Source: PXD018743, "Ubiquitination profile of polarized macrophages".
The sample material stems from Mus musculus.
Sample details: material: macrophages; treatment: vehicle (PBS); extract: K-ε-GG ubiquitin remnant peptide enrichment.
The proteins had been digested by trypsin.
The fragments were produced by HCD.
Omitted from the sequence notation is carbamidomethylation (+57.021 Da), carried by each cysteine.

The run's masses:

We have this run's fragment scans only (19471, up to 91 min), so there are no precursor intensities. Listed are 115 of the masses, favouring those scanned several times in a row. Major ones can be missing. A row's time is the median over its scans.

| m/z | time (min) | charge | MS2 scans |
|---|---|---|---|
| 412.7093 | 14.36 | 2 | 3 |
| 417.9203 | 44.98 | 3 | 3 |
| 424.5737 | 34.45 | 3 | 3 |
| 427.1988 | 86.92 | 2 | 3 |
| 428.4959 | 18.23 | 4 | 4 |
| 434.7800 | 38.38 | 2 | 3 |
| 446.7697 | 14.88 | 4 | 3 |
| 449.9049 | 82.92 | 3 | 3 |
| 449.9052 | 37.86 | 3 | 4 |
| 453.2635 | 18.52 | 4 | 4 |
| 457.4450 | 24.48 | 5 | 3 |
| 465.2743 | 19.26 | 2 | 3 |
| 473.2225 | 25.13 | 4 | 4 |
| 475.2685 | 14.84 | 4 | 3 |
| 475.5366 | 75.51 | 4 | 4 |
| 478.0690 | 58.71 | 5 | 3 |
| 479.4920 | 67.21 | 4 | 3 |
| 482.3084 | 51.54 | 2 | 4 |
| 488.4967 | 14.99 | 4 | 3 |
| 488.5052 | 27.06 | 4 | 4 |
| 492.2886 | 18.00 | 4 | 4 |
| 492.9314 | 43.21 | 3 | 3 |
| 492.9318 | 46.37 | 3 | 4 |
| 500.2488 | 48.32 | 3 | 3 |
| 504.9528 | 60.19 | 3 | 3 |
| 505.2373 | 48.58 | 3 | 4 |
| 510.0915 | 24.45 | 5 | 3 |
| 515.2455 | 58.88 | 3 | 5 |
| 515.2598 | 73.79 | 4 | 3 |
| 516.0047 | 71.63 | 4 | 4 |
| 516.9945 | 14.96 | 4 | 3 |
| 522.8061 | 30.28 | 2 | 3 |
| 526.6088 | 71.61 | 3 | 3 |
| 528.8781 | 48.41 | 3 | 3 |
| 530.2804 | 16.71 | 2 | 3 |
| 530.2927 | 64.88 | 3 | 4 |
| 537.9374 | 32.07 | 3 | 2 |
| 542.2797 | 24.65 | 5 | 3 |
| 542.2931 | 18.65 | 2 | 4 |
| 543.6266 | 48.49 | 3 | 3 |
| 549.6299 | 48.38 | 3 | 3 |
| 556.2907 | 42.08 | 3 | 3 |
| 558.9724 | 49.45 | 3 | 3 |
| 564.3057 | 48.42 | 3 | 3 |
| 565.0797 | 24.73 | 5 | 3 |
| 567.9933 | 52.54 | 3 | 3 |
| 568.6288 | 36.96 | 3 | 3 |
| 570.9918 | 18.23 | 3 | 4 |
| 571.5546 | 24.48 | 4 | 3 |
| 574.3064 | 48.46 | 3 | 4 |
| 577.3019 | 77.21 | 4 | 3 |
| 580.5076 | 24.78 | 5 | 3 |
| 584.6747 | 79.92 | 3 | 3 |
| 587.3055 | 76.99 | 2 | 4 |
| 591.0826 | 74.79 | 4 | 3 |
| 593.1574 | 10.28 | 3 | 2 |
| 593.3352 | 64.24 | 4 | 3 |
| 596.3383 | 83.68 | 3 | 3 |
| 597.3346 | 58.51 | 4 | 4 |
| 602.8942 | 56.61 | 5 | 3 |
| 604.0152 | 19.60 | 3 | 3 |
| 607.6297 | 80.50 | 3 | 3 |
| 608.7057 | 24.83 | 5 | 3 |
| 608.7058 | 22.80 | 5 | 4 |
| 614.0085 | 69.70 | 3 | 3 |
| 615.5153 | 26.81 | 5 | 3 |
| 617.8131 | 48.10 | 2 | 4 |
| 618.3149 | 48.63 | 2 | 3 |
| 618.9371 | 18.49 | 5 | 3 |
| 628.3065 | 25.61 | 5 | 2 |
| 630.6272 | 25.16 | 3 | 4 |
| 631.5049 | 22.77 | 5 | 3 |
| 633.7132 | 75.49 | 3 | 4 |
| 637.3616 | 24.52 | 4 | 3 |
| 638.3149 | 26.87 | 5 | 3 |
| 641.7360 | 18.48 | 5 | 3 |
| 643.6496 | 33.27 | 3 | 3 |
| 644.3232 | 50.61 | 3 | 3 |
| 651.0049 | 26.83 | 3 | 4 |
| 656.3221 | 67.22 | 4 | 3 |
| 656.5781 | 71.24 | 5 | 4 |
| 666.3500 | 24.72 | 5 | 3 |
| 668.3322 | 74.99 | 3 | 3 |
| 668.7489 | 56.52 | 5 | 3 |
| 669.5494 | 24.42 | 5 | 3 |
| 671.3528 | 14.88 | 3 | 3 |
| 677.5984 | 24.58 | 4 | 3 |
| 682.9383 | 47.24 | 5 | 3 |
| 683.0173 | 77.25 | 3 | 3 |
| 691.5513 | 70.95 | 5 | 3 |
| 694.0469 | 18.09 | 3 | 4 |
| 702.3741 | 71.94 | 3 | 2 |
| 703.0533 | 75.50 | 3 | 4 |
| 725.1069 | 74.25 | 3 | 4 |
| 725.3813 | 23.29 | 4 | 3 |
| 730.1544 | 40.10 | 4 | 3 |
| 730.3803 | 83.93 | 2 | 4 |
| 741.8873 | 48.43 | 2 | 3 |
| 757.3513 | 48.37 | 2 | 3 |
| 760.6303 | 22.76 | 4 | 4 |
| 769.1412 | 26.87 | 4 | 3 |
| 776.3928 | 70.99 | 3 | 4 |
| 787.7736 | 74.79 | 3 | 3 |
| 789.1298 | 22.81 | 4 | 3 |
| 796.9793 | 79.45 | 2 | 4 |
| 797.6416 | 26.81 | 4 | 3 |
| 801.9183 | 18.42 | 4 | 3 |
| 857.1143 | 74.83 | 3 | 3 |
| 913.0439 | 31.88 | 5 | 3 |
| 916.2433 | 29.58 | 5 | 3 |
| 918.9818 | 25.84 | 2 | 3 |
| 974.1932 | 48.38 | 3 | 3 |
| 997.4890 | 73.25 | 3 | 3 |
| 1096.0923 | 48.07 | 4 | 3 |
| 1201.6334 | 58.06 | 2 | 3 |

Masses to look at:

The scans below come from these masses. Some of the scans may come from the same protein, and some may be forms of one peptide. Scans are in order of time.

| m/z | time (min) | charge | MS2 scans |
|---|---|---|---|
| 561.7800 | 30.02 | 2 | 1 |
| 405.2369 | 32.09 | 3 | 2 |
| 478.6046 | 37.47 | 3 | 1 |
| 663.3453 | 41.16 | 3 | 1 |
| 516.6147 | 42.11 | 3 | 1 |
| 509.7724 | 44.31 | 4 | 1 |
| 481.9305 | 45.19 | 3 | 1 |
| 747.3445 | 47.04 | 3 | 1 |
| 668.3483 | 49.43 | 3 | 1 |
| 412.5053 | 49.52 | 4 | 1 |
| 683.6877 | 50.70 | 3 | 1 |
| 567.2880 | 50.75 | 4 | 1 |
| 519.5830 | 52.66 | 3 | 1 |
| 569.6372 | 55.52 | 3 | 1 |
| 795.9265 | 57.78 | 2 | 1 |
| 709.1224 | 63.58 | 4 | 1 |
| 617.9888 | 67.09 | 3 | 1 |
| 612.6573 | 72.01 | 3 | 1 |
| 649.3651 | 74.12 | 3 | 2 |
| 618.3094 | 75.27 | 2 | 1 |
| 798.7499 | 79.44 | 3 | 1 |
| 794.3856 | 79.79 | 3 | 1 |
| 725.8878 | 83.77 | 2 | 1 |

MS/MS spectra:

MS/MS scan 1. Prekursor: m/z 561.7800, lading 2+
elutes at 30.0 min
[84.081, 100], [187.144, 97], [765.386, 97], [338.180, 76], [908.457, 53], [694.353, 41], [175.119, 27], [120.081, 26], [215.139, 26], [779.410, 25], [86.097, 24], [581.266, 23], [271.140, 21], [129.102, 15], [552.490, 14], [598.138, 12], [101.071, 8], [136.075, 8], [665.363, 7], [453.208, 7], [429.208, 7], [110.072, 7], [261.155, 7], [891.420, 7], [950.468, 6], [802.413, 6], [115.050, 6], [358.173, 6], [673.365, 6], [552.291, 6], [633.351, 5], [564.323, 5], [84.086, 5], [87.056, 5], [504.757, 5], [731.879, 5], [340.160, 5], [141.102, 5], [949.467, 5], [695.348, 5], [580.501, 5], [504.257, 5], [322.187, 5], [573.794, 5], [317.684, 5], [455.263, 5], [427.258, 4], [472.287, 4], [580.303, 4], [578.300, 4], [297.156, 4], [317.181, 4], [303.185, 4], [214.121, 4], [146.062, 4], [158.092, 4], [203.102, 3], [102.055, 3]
Assignment: DK(+114.04)ALQDYR
Confidence: 99%
Competing matches: none
Fragment matches:
86.10  Imm-L/I
101.07  Imm-Q
136.08  Imm-Y
158.09  y1-NH3
175.12  y1
338.18  y2
340.16  b2-H2O
358.17  b2
429.21  b3
453.21  y3
581.27  y4
694.35  y5
765.39  y6

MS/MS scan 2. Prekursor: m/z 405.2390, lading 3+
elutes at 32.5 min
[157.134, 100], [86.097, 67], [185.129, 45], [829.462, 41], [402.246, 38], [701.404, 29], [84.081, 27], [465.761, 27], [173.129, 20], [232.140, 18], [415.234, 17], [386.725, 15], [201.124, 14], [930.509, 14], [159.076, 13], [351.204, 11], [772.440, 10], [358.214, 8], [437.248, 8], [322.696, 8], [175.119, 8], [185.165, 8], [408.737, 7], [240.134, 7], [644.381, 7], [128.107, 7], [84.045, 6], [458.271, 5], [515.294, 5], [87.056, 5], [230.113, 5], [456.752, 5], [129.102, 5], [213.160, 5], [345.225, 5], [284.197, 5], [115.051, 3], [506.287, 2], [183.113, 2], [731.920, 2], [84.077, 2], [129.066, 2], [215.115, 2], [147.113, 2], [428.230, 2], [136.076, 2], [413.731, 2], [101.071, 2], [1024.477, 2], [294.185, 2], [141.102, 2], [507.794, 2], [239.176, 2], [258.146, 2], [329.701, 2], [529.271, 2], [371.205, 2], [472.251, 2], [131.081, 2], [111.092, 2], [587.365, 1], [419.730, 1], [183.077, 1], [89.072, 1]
Assignment: ALVTGAGK(+114.04)GIGR
Confidence: 99%
Competing matches: none
Fragment matches:
86.10  Imm-L/I
101.07  int(GA-CO)
129.07  int(GA)
131.08  int(TG-CO)
157.13  a2
159.08  int(TG)
173.13  int(VT-CO)
175.12  y1
183.11  int(VT-H2O)
185.13  b2
185.17  int(LV-CO)
201.12  int(VT)
213.16  int(LV)
215.12  y2-NH3
230.11  int(TGA)
232.14  y2
240.13  int(VTG-H2O)
258.15  int(VTG)
284.20  b3
322.70  y5(2+)
345.23  y3
351.20  y6(2+)
371.21  int(AGK(+114.04))
386.73  y7(2+)
402.25  y4
415.23  y8(2+)
456.75  y9-H2O(2+)
465.76  y9(2+)
506.29  y10-H2O(2+)
515.29  y10(2+)
644.38  y5
701.40  y6
772.44  y7
829.46  y8
930.51  y9

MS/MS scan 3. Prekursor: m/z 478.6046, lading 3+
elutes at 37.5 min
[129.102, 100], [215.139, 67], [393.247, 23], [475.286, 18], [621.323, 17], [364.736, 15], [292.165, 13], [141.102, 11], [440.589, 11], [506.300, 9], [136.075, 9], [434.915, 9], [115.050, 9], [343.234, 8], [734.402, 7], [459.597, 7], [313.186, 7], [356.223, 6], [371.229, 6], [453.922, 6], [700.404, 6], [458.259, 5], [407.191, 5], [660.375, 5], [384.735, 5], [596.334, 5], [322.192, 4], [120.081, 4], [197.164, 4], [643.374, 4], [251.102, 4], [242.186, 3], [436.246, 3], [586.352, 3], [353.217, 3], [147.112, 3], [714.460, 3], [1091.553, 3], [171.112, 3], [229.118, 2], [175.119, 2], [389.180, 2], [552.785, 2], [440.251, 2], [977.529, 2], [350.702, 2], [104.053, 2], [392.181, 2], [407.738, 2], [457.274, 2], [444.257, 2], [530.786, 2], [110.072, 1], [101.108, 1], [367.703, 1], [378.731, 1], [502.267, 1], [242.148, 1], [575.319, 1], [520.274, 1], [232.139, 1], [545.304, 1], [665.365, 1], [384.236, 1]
Assignment: KLESK(+114.04)LDYKPV
Confidence: 99%
Competing matches: none
Fragment matches:
101.11  a1
136.08  Imm-Y
215.14  y2
242.19  b2
343.23  y3
350.70  b5(2+)
353.22  b3-H2O
367.70  y6(2+)
371.23  b3
392.18  int(LDY)
407.19  int(DYK)
440.25  b4-H2O
458.26  b4
506.30  y4
520.27  int(LDYK)
621.32  y5
700.40  b5
734.40  y6

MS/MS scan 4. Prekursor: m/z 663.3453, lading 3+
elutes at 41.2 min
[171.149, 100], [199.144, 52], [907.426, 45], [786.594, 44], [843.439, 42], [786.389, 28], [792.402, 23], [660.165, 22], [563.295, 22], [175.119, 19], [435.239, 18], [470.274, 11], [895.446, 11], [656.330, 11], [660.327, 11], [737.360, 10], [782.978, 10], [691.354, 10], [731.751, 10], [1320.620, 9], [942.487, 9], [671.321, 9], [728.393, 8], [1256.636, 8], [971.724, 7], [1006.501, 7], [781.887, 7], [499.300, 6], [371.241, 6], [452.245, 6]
Assignment: VVLNK(+114.04)ADQVDTQQLM(+15.99)R
Confidence: 99%
Competing matches: none
Fragment matches:
171.15  a2
175.12  y1
199.14  b2
371.24  y3-CH4SO
435.24  y3
470.27  int(LNK(+114.04))
499.30  y4-CH4SO
563.30  y4
691.35  y5
781.89  y12(2+)
792.40  y6
895.45  y14(2+)
907.43  y7
1006.50  y8
1320.62  y11

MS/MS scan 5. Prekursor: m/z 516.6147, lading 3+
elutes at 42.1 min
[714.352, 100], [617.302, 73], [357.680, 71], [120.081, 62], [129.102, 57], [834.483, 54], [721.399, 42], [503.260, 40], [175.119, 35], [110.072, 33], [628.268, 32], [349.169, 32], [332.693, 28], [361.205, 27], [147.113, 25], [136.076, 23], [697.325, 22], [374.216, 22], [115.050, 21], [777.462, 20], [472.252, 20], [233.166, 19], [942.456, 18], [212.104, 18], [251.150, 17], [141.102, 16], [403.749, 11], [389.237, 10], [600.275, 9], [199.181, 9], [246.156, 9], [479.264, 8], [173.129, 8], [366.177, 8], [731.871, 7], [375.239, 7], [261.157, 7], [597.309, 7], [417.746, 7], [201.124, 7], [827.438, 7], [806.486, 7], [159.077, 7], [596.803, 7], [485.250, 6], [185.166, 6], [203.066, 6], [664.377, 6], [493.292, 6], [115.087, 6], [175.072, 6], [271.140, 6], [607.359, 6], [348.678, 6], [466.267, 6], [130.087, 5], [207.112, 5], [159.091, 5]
Assignment: K(+114.04)IHIDLPNEQAR
Confidence: 99%
Competing matches: none
Fragment matches:
110.07  Imm-H
175.12  y1
212.10  int(PN)
246.16  y2
251.15  int(IH)
348.68  y6-H2O(2+)
349.17  y6-NH3(2+)
357.68  y6(2+)
361.21  b5(2+)
366.18  int(HID)
374.22  y3
417.75  b6(2+)
466.27  b7(2+)
479.26  int(IHID)
485.25  y4-H2O
493.29  b3
503.26  y4
596.80  y10(2+)
597.31  y10(2+) M+1
600.28  y5-NH3
617.30  y5
697.33  y6-NH3
714.35  y6
721.40  b5
806.49  a6
827.44  y7
834.48  b6
942.46  y8

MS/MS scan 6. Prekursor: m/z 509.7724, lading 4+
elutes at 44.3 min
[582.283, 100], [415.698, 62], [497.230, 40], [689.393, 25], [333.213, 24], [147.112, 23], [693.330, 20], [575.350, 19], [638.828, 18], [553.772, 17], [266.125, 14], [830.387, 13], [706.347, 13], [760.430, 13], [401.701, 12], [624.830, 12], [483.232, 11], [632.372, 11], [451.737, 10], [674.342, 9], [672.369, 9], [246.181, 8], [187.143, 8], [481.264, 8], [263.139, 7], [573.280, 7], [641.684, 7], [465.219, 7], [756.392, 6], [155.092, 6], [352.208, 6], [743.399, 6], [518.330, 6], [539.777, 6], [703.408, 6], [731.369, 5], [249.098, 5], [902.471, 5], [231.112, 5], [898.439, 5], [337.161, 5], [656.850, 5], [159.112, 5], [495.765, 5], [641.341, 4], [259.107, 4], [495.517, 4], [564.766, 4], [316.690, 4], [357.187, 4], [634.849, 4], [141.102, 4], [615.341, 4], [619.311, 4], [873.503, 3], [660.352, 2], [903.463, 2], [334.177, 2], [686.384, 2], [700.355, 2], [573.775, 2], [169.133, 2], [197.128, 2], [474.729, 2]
Assignment: HQAQIDHYLGLANK(+114.04)SVK
Confidence: 99%
Competing matches: none
Fragment matches:
147.11  y1
246.18  y2
249.10  b2-NH3
266.13  b2
333.21  y3
334.18  int(YLG)
337.16  b3
357.19  int(NK(+114.04))
415.70  b7(2+)
465.22  b4
497.23  b8(2+)
553.77  b9(2+)
573.28  b10-H2O(2+)
573.78  b10-NH3(2+)
575.35  y4
582.28  b10(2+)
638.83  b11(2+)
672.37  y11(2+)
674.34  b12(2+)
689.39  y5
693.33  b6
731.37  b13(2+)
743.40  y6-NH3
760.43  y6
830.39  b7

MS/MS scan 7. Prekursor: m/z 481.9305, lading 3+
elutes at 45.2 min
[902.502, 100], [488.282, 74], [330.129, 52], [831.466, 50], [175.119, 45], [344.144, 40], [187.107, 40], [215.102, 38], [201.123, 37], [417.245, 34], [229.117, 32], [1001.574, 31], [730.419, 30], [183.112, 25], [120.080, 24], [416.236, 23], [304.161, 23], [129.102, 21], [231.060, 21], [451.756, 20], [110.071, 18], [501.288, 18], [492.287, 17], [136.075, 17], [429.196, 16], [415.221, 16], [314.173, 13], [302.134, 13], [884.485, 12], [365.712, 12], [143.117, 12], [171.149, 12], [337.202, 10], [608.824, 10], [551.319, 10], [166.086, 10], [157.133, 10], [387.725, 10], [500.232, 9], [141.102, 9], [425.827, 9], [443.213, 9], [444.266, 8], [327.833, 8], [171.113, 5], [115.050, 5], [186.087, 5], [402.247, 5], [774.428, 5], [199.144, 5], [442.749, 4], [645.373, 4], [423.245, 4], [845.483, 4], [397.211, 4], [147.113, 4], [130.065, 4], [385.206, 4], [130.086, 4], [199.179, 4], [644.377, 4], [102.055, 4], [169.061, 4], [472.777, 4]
Assignment: LDDVVATK(+114.04)ALER
Confidence: 99%
Competing matches: none
Fragment matches:
102.06  Imm-E
143.12  int(VA-CO)
171.11  int(VA)
171.15  int(VV-CO)
175.12  y1
187.11  int(DV-CO)
199.14  int(VV)
201.12  a2
215.10  int(DV)
229.12  b2
231.06  int(DD)
304.16  y2
330.13  int(DDV)
344.14  b3
365.71  y5(2+)
385.21  int(DVVA)
415.22  a4
416.24  y6(2+)
417.25  y3
429.20  int(DDVV)
442.75  y7-H2O(2+)
443.21  b4
451.76  y7(2+)
488.28  y4
492.29  y8-H2O(2+)
501.29  y8(2+)
730.42  y5
831.47  y6
884.49  y7-H2O
902.50  y7
1001.57  y8

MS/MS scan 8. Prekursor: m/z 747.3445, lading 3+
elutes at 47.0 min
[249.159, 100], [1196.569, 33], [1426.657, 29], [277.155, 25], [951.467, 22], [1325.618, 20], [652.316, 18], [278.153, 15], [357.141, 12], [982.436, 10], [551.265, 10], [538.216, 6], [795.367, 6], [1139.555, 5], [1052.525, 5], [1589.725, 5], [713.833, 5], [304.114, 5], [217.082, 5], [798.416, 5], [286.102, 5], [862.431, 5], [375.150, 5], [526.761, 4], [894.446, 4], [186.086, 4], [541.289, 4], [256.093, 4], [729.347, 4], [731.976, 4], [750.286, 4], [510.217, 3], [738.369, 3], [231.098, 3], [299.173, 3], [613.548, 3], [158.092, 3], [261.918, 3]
Assignment: YLTDSAYTEGSTGK(+114.04)TCLMK
Confidence: 99%
Competing matches: none
Fragment matches:
217.08  int(TD)
231.10  int(TE)
249.16  a2
277.16  b2
278.15  y2
286.10  int(TDS-H2O)
304.11  int(TDS)
375.15  int(TDSA)
526.76  y8(2+)
551.27  y4
652.32  y5
713.83  y12(2+)
795.37  y13(2+)
894.45  y6
951.47  y7
982.44  y17(2+)
1052.53  y8
1139.56  y9
1196.57  y10
1325.62  y11
1426.66  y12
1589.73  y13

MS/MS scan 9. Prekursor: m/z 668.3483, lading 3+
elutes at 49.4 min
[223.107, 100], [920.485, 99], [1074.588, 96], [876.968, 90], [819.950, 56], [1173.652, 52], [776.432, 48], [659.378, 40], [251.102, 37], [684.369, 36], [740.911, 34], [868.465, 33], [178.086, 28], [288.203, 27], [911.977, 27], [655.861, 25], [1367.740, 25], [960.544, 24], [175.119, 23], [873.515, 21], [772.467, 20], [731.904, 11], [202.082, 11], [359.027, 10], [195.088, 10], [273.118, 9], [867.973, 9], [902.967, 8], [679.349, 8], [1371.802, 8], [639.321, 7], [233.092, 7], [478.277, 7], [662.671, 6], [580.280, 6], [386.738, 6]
Assignment: YSNSALGHVNSTIK(+114.04)ELR
Confidence: 99%
Competing matches: none
Fragment matches:
175.12  y1
195.09  int(GH)
202.08  int(SN)
223.11  a2
233.09  b2-H2O
251.10  b2
273.12  int(NSA)
288.20  y2
386.74  y5(2+)
655.86  y10(2+)
659.38  y4
662.67  p-NH3(3+)
684.37  y11(2+)
731.90  y12-H2O(2+)
740.91  y12(2+)
772.47  y5
776.43  y13(2+)
819.95  y14(2+)
867.97  y15-H2O(2+)
868.47  y15-NH3(2+)
873.52  y6
876.97  y15(2+)
911.98  y16-NH3(2+)
920.49  y16(2+)
960.54  y7
1074.59  y8
1173.65  y9
1367.74  y11

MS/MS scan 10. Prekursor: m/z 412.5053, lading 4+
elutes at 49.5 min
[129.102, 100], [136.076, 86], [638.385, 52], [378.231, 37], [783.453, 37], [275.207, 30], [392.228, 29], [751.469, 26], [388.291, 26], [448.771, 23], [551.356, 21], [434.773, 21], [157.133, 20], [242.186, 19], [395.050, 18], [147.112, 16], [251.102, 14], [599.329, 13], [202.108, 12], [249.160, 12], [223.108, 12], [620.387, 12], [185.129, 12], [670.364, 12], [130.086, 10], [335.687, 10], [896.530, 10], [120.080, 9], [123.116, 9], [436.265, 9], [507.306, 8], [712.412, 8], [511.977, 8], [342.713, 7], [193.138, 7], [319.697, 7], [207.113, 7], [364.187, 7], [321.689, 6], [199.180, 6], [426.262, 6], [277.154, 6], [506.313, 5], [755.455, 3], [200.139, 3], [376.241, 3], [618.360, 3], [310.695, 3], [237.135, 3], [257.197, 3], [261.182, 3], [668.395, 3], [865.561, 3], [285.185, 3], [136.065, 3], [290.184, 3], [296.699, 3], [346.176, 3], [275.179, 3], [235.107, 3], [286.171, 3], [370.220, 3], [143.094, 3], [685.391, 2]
Assignment: LAKVHAYIISYLKK
Confidence: 99%
Competing matches: none
Fragment matches:
129.10  y1-H2O
130.09  y1-NH3
136.08  Imm-Y
147.11  y1
157.13  a2
185.13  b2
200.14  int(AK)
207.11  int(AY-CO)
223.11  int(SY-CO)
235.11  int(AY)
237.14  int(VH)
242.19  int(LK)
249.16  int(YI-CO)
251.10  int(SY)
257.20  y2-H2O
275.18  b5(2+)
275.21  y2
277.15  int(YI)
310.70  b6(2+)
319.70  y5(2+)
346.18  int(ISY-H2O)
364.19  int(ISY)
376.24  y6(2+)
388.29  y3
392.23  b7(2+)
436.27  int(AKVH)
448.77  b8(2+)
511.98  y13(3+)
551.36  y4
618.36  y10(2+)
620.39  b6
638.39  y5
751.47  y6
755.46  a7
783.45  b7
896.53  b8

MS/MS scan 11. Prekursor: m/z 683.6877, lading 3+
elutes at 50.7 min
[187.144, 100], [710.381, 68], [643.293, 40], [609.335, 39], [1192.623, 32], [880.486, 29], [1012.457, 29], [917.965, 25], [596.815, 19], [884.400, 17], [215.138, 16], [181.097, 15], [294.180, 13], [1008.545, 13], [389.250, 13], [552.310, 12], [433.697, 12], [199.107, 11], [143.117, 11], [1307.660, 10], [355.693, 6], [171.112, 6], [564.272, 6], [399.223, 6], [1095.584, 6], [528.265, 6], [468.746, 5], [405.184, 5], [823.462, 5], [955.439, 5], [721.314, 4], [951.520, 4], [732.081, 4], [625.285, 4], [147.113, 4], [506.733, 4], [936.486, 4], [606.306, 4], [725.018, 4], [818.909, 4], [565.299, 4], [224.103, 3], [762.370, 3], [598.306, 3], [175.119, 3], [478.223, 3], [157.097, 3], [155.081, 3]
Assignment: TLPTLSEDPSGAGITGYK(+114.04)K
Confidence: 99%
Competing matches: none
Fragment matches:
143.12  int(GI-CO)
147.11  y1
171.11  int(GI)
181.10  int(PT-H2O)
187.14  a2
199.11  int(PT)
215.14  b2
294.18  b3-H2O
355.69  y5(2+)
389.25  y2
399.22  int(PTLS)
528.27  int(PTLSE)
552.31  y3
564.27  int(TGYK(+114.04))
596.82  y11(2+)
609.34  y4
643.29  int(PTLSED)
710.38  y5
762.37  y14(2+)
818.91  y15(2+)
823.46  y6
880.49  y7
917.97  y17(2+)
951.52  y8
1008.55  y9
1095.58  y10
1192.62  y11
1307.66  y12

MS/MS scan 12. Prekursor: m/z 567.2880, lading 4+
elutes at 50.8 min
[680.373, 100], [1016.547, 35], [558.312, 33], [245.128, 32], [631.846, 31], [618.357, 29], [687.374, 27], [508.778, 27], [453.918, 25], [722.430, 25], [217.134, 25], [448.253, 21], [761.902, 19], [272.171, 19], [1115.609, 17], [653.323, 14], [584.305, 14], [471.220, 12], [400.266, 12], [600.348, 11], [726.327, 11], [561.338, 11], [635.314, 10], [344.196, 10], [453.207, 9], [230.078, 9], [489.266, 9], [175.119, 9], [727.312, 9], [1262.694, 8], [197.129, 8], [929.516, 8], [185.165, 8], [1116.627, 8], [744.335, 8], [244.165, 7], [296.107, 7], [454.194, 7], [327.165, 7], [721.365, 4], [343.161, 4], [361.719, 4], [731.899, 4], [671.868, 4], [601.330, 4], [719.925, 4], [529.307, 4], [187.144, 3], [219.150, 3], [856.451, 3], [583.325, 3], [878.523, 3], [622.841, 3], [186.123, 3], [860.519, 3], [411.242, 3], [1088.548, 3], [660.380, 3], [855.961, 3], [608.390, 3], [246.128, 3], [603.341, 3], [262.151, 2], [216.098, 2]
Assignment: QIDNLCYPFVSK(+114.04)SAEKPR
Confidence: 99%
Competing matches: none
Fragment matches:
175.12  y1
217.13  int(PF-CO)
230.08  int(DN)
245.13  int(PF)
272.17  y2
343.16  int(IDN)
344.20  y6(2+)
400.27  y3
453.21  b4-H2O
453.92  y11(3+)
454.19  b4-NH3
471.22  b4
508.78  y8(2+)
529.31  y4
558.31  y9(2+)
583.33  y5-NH3
584.31  b5
600.35  y5
622.84  y10-H2O(2+)
631.85  y10(2+)
680.37  y11(2+)
687.37  y6
726.33  b6-H2O
727.31  b6-NH3
744.34  b6
761.90  y12(2+)
929.52  y7
1016.55  y8
1115.61  y9
1262.69  y10

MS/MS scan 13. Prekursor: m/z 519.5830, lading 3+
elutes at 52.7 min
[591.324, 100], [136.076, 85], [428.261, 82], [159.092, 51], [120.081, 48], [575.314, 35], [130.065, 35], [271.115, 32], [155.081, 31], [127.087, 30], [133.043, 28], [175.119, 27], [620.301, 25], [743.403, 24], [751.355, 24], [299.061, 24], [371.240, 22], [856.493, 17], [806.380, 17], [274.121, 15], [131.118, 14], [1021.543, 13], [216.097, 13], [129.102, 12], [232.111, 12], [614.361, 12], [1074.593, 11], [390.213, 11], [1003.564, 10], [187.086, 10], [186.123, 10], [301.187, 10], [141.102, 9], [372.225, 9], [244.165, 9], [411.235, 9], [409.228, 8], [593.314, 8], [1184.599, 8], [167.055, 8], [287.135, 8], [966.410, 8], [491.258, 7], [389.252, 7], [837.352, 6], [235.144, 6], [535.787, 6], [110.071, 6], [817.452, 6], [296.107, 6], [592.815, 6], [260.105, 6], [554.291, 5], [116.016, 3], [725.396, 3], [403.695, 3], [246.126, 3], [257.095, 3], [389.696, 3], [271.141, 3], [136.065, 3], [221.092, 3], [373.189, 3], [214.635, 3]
Assignment: K(+114.04)FTEWCYGPVR
Confidence: 99%
Competing matches: none
Fragment matches:
120.08  Imm-F
127.09  int(GP-CO)
133.04  Imm-C(cam)
136.08  Imm-Y
155.08  int(GP)
159.09  Imm-W
175.12  y1
186.12  y3(2+)
214.64  y4(2+)
221.09  int(YG)
371.24  y3
373.19  b2-NH3
390.21  b2
403.70  b5(2+)
411.24  y4-NH3
428.26  y4
491.26  b3
591.32  y5
620.30  b4
751.36  y6
806.38  b5
966.41  b6

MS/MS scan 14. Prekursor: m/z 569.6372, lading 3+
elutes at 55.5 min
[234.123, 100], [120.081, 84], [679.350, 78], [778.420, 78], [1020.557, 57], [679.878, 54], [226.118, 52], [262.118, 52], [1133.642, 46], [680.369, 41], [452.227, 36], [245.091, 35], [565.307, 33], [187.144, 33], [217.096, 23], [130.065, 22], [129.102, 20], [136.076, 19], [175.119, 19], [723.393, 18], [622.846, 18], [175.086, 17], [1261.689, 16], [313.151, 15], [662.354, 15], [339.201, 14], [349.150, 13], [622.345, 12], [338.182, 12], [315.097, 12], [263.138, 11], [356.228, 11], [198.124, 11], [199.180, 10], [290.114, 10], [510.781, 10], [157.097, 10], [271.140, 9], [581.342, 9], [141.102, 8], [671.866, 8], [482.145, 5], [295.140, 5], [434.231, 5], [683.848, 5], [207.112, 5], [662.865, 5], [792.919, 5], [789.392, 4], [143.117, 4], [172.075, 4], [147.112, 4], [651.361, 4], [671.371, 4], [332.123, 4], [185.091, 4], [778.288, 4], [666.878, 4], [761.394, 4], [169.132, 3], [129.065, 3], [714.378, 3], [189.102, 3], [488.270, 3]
Assignment: NFSPQIK(+114.04)VNLNYR
Confidence: 99%
Competing matches: none
Fragment matches:
120.08  Imm-F
136.08  Imm-Y
157.10  int(SP-CO)
175.12  y1
185.09  int(SP)
198.12  int(PQ-CO)
226.12  int(PQ)
234.12  a2
245.09  b2-NH3
262.12  b2
295.14  int(SPQ-H2O)
313.15  int(SPQ)
332.12  b3-NH3
338.18  y2
339.20  int(PQI)
349.15  b3
356.23  int(IK(+114.04))
452.23  y3
510.78  y7(2+)
565.31  y4
581.34  int(PQIK(+114.04))
622.85  y9-NH3(2+)
671.37  y10-NH3(2+)
679.35  y5
679.88  y10(2+)
723.39  y11(2+)
761.39  y6-NH3
778.42  y6
1020.56  y7
1133.64  y8
1261.69  y9

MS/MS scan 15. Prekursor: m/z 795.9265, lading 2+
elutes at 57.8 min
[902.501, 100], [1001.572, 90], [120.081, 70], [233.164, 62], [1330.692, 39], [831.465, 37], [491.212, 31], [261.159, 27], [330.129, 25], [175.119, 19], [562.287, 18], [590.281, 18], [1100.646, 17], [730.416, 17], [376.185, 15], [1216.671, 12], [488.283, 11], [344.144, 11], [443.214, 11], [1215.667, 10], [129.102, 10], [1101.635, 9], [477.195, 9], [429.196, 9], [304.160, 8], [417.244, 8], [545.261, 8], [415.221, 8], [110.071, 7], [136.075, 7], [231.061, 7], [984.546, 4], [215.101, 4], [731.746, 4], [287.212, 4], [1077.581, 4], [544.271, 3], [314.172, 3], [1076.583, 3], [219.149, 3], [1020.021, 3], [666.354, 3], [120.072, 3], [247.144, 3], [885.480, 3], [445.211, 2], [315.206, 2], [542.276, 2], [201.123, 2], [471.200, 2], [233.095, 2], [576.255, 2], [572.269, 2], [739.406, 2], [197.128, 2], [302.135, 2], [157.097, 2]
Compared with scan 7, the neutral mass is about 147.07 Da heavier. Shared peaks include scan 7's y1, y2, y3, y4, y5, y6, y7 and y8. Moved by the same mass: that scan's b2 to 376.19 (b3 here), b3 to 491.21 (b4 here), b4 to 590.28 (b5 here).
Assignment: FLDDVVATK(+114.04)ALER
Confidence: 99%
Competing matches: none
Fragment matches:
120.08  Imm-F
175.12  y1
215.10  int(DV)
231.06  int(DD)
233.16  a2
261.16  b2
304.16  y2
314.17  int(DVV)
330.13  int(DDV)
344.14  int(LDD)
376.19  b3
417.24  y3
429.20  int(DDVV)
443.21  int(LDDV)
488.28  y4
491.21  b4
562.29  a5
572.27  b5-H2O
590.28  b5
730.42  y5
831.47  y6
885.48  y7-NH3
902.50  y7
984.55  y8-NH3
1001.57  y8
1100.65  y9
1215.67  y10
1216.67  y10 M+1
1330.69  y11

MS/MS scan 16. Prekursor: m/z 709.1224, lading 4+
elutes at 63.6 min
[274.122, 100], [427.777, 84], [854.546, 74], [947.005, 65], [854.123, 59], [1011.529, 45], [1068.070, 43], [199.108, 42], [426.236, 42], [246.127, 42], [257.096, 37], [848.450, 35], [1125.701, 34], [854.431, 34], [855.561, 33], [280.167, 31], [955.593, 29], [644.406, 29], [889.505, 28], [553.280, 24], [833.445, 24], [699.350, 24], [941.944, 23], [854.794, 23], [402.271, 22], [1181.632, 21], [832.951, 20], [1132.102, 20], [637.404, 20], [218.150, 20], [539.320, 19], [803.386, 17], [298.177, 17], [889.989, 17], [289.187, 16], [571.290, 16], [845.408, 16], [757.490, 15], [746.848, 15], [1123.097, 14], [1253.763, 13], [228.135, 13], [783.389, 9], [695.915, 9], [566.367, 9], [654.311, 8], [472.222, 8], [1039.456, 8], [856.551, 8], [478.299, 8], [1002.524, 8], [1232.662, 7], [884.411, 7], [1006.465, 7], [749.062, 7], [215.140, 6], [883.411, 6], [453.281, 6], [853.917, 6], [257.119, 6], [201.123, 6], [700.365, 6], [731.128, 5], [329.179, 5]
Assignment: LCPTVQLEDICNHQGLTPLK(+114.04)LAAK
Confidence: 99%
Competing matches: none
Fragment matches:
199.11  int(PT)
201.12  y2-NH3
215.14  int(LT)
218.15  y2
228.14  int(VQ)
246.13  a2
274.12  b2
280.17  int(PTV-H2O)
289.19  y3
298.18  int(PTV)
402.27  y4
426.24  int(PTVQ)
427.78  y7(2+)
453.28  int(PLK(+114.04))
472.22  b4
478.30  y8(2+)
539.32  int(PTVQL)
553.28  b5-H2O
566.37  int(PLK(+114.04)L)
571.29  b5
637.40  int(PLK(+114.04)LA)
644.41  y5
695.92  y12(2+)
699.35  b6
757.49  y6
832.95  y14(2+)
854.12  y22(3+)
854.55  y7
883.41  b15(2+)
947.01  y16(2+)
955.59  y8
1002.52  y17-H2O(2+)
1011.53  y17(2+)
1068.07  y18(2+)
1123.10  y19-H2O(2+)
1125.70  y10
1132.10  y19(2+)
1181.63  y20(2+)
1253.76  y11

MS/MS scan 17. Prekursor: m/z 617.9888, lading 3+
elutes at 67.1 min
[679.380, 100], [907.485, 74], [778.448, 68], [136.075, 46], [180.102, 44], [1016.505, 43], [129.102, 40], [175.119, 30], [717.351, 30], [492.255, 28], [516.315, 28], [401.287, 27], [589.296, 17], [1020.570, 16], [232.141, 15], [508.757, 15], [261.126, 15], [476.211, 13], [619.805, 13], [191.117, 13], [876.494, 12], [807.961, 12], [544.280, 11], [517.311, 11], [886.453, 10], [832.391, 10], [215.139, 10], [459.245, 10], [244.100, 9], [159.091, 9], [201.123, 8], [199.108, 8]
Assignment: IM(+15.99)EEK(+114.04)ALEVYDLIR
Confidence: 99%
Competing matches: none
Fragment matches:
136.08  Imm-Y
175.12  y1
261.13  b2
401.29  y3
516.32  y4
679.38  y5
778.45  y6
832.39  b6
907.49  y7
1020.57  y8

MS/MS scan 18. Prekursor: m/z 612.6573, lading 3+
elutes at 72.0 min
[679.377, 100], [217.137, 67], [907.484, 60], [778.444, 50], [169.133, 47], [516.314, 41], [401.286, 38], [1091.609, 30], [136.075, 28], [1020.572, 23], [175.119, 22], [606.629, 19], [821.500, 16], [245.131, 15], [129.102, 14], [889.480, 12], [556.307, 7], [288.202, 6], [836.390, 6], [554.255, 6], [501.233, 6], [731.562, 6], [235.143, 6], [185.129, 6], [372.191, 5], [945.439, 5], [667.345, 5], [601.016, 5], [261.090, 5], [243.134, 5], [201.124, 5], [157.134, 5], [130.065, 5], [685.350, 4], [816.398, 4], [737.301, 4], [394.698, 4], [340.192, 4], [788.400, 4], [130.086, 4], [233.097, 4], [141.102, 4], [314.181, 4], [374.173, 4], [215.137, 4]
Compared with scan 17, this peptide measures about 15.99 Da lighter. Recurring here: that scan's y1, y3, y4, y5, y6, y7 and y8. Shifted by that mass: that scan's b2 to 245.13, b6 to 816.40.
Assignment: IMEEK(+114.04)ALEVYDLIR
Confidence: 99%
Competing matches: none
Fragment matches:
136.08  Imm-Y
157.13  int(AL-CO)
175.12  y1
185.13  int(AL)
215.14  int(LE-CO)
217.14  a2
233.10  int(ME-CO)
243.13  int(LE)
245.13  b2
261.09  int(ME)
288.20  y2
314.18  int(K(+114.04)A)
340.19  y5(2+)
374.17  b3
401.29  y3
501.23  int(EEK(+114.04))
516.31  y4
556.31  int(EK(+114.04)AL)
679.38  y5
778.44  y6
788.40  a6
816.40  b6
889.48  y7-H2O
907.48  y7
1020.57  y8
1091.61  y9

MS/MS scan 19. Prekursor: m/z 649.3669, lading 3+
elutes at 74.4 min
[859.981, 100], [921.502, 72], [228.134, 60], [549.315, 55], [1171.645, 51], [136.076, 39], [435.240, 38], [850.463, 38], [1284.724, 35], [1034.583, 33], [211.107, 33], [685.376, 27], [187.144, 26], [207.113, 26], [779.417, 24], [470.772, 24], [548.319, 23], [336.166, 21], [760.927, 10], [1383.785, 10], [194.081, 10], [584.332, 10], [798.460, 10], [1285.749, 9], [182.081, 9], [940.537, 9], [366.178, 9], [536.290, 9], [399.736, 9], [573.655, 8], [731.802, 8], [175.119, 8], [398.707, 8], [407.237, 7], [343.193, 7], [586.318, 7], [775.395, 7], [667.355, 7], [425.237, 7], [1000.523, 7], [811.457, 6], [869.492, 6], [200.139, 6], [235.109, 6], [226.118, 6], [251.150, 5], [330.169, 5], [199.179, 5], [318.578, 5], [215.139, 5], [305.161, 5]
Assignment: VQPTHVIHLAAMVGGLFR
Confidence: 99%
Competing matches: none
Fragment matches:
175.12  y1
200.14  a2
211.11  b2-NH3
226.12  int(QP)
228.13  b2
251.15  int(IH)
305.16  y2-NH3
336.17  int(PTH)
548.32  int(PTHVI)
549.32  y5
573.66  y16(3+)
584.33  b11(2+)
586.32  y11(2+)
685.38  int(PTHVIH)
760.93  y14(2+)
779.42  y7
811.46  y15(2+)
850.46  y8
859.98  y16(2+)
921.50  y9
1034.58  y10
1171.65  y11
1284.72  y12
1383.79  y13

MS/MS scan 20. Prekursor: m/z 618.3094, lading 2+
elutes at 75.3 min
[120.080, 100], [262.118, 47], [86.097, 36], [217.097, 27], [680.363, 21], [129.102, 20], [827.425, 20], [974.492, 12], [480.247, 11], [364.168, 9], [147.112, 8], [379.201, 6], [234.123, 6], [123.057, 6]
Assignment: FNFFTVTMTK
Confidence: 99%
Competing matches: none
Fragment matches:
120.08  Imm-F
129.10  y1-H2O
147.11  y1
234.12  a2
262.12  b2
379.20  y3
480.25  y4
680.36  y6
827.43  y7
974.49  y8

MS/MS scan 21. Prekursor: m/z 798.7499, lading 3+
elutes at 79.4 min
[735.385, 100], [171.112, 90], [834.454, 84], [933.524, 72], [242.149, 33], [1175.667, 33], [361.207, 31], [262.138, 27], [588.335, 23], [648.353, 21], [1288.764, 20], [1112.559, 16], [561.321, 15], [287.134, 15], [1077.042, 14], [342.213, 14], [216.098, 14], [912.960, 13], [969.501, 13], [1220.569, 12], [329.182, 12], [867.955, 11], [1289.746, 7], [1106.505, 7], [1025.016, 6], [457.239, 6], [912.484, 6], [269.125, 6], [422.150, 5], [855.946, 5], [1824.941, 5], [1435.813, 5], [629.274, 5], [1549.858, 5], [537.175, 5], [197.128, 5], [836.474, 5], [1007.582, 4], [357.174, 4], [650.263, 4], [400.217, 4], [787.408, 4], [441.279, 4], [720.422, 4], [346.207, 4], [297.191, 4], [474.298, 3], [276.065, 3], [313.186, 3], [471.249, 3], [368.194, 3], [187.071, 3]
Assignment: AVASQLDCNFLK(+114.04)VVSSSIVDK
Confidence: 99%
Competing matches: none
Fragment matches:
171.11  b2
216.10  int(SQ)
242.15  b3
262.14  y2
269.13  int(ASQ-H2O)
276.07  int(DC)
287.13  int(ASQ)
329.18  b4
342.21  int(K(+114.04)V)
357.17  int(QLD)
361.21  y3
368.19  y7(2+)
400.22  int(ASQL)
422.15  int(CNF)
441.28  int(K(+114.04)VV)
457.24  b5
474.30  y4
537.18  int(DCNF)
561.32  y5
588.34  y10(2+)
648.35  y6
735.39  y7
834.45  y8
912.96  y15(2+)
933.52  y9
969.50  y16(2+)
1025.02  y17-NH3(2+)
1077.04  y18(2+)
1106.51  b10
1112.56  y19(2+)
1175.67  y10
1288.76  y11
1435.81  y12
1549.86  y13
1824.94  y15

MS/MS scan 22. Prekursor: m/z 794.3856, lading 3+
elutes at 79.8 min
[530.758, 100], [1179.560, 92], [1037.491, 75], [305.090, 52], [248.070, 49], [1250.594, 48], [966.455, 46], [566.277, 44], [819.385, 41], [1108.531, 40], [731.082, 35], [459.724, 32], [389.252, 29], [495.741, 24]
Assignment: SCGVSLATAAAAAAAAAFGDEEK(+114.04)K
Confidence: 85%
Competing matches: none
Fragment matches:
248.07  b2
305.09  b3
389.25  y2
819.39  y6
966.46  y7
1037.49  y8
1108.53  y9
1179.56  y10
1250.59  y11

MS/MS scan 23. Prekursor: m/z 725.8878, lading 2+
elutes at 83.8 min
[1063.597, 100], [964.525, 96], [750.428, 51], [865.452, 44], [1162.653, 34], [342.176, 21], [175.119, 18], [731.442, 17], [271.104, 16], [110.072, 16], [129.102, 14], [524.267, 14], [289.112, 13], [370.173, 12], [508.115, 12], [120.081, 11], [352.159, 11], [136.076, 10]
Assignment: GSGSVVVDLLYWR
Confidence: 99%
Competing matches: none
Fragment matches:
136.08  Imm-Y
175.12  y1
271.10  b4-H2O
289.11  b4
370.17  b5-H2O
524.27  y3
750.43  y5
865.45  y6
964.53  y7
1063.60  y8
1162.65  y9

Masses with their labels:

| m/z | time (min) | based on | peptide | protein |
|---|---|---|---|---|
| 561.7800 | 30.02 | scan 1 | DK(+114.04)ALQDYR | Psmc6 |
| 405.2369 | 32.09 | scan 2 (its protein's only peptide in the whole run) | ALVTGAGK(+114.04)GIGR | Cbr2 (or a close relative) (rests on one peptide) |
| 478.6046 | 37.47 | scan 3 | KLESK(+114.04)LDYKPV | Psmc6 |
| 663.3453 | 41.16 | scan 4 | VVLNK(+114.04)ADQVDTQQLM(+15.99)R | Ehd4 |
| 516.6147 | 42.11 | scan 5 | K(+114.04)IHIDLPNEQAR | Psmc6 |
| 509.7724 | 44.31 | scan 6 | HQAQIDHYLGLANK(+114.04)SVK | Rtn4 (or a close relative) |
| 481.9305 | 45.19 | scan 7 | LDDVVATK(+114.04)ALER | Csf2ra |
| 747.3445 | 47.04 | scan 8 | YLTDSAYTEGSTGK(+114.04)TCLMK | Trpv2 |
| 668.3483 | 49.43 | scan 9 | YSNSALGHVNSTIK(+114.04)ELR | Rtn4 (or a close relative) |
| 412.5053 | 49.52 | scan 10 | LAKVHAYIISYLKK | Ehd4 |
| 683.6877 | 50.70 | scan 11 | TLPTLSEDPSGAGITGYK(+114.04)K | Trpv2 |
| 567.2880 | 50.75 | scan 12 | QIDNLCYPFVSK(+114.04)SAEKPR | Trem4 |
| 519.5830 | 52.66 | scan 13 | K(+114.04)FTEWCYGPVR | Trpv2 |
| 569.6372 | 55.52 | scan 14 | NFSPQIK(+114.04)VNLNYR | Trpv2 |
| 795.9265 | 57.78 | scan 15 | FLDDVVATK(+114.04)ALER | Csf2ra |
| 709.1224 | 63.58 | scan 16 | LCPTVQLEDICNHQGLTPLK(+114.04)LAAK | Trpv2 |
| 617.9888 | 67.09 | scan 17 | IM(+15.99)EEK(+114.04)ALEVYDLIR | Ciao2a |
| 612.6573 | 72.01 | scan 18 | IMEEK(+114.04)ALEVYDLIR | Ciao2a |
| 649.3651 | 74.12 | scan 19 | VQPTHVIHLAAMVGGLFR | Gfus |
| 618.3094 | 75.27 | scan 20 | FNFFTVTMTK | Trem4 |
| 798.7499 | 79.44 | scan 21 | AVASQLDCNFLK(+114.04)VVSSSIVDK | Psmc6 |
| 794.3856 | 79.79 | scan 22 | SCGVSLATAAAAAAAAAFGDEEK(+114.04)K | Kdm6a |
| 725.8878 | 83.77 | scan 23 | GSGSVVVDLLYWR | Rtn4 |

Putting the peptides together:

- Scans 1, 3, 5 and 21: 4 peptides of 26S proteasome regulatory subunit 10B (Psmc6, P62334). These scans cover residues 6-13, 186-206, 298-309 and 379-389 of its 389 residues.
- Scans 4 and 10: 2 peptides of EH domain-containing protein 4 (Ehd4, Q9EQP2). These scans cover residues 219-234 and 306-319 of its 541 residues.
- Scans 6, 9 and 23: 3 peptides of Isoform B of Reticulon-4 (Rtn4, Q99P72-5). These scans cover residues 164-176, 255-271 and 322-338 of its 356 residues. 2 of the peptides could also come from a close relative.
- Scans 7 and 15: 2 peptides of Granulocyte-macrophage colony-stimulating factor receptor subunit alpha (Csf2ra, Q00941). These scans cover residues 213-225 of its 388 residues.
- Scans 8, 11, 13, 14 and 16: 5 peptides of Transient receptor potential cation channel subfamily V member 2 (Trpv2, Q9WTR1). These scans cover residues 45-57, 100-118, 276-299, 324-334 and 713-731 of its 756 residues.
- Scans 12 and 20: 2 peptides of Plasmacytoid dendritic cell-specific receptor (Trem4, Q8BNV8). These scans cover residues 57-74 and 83-92 of its 229 residues.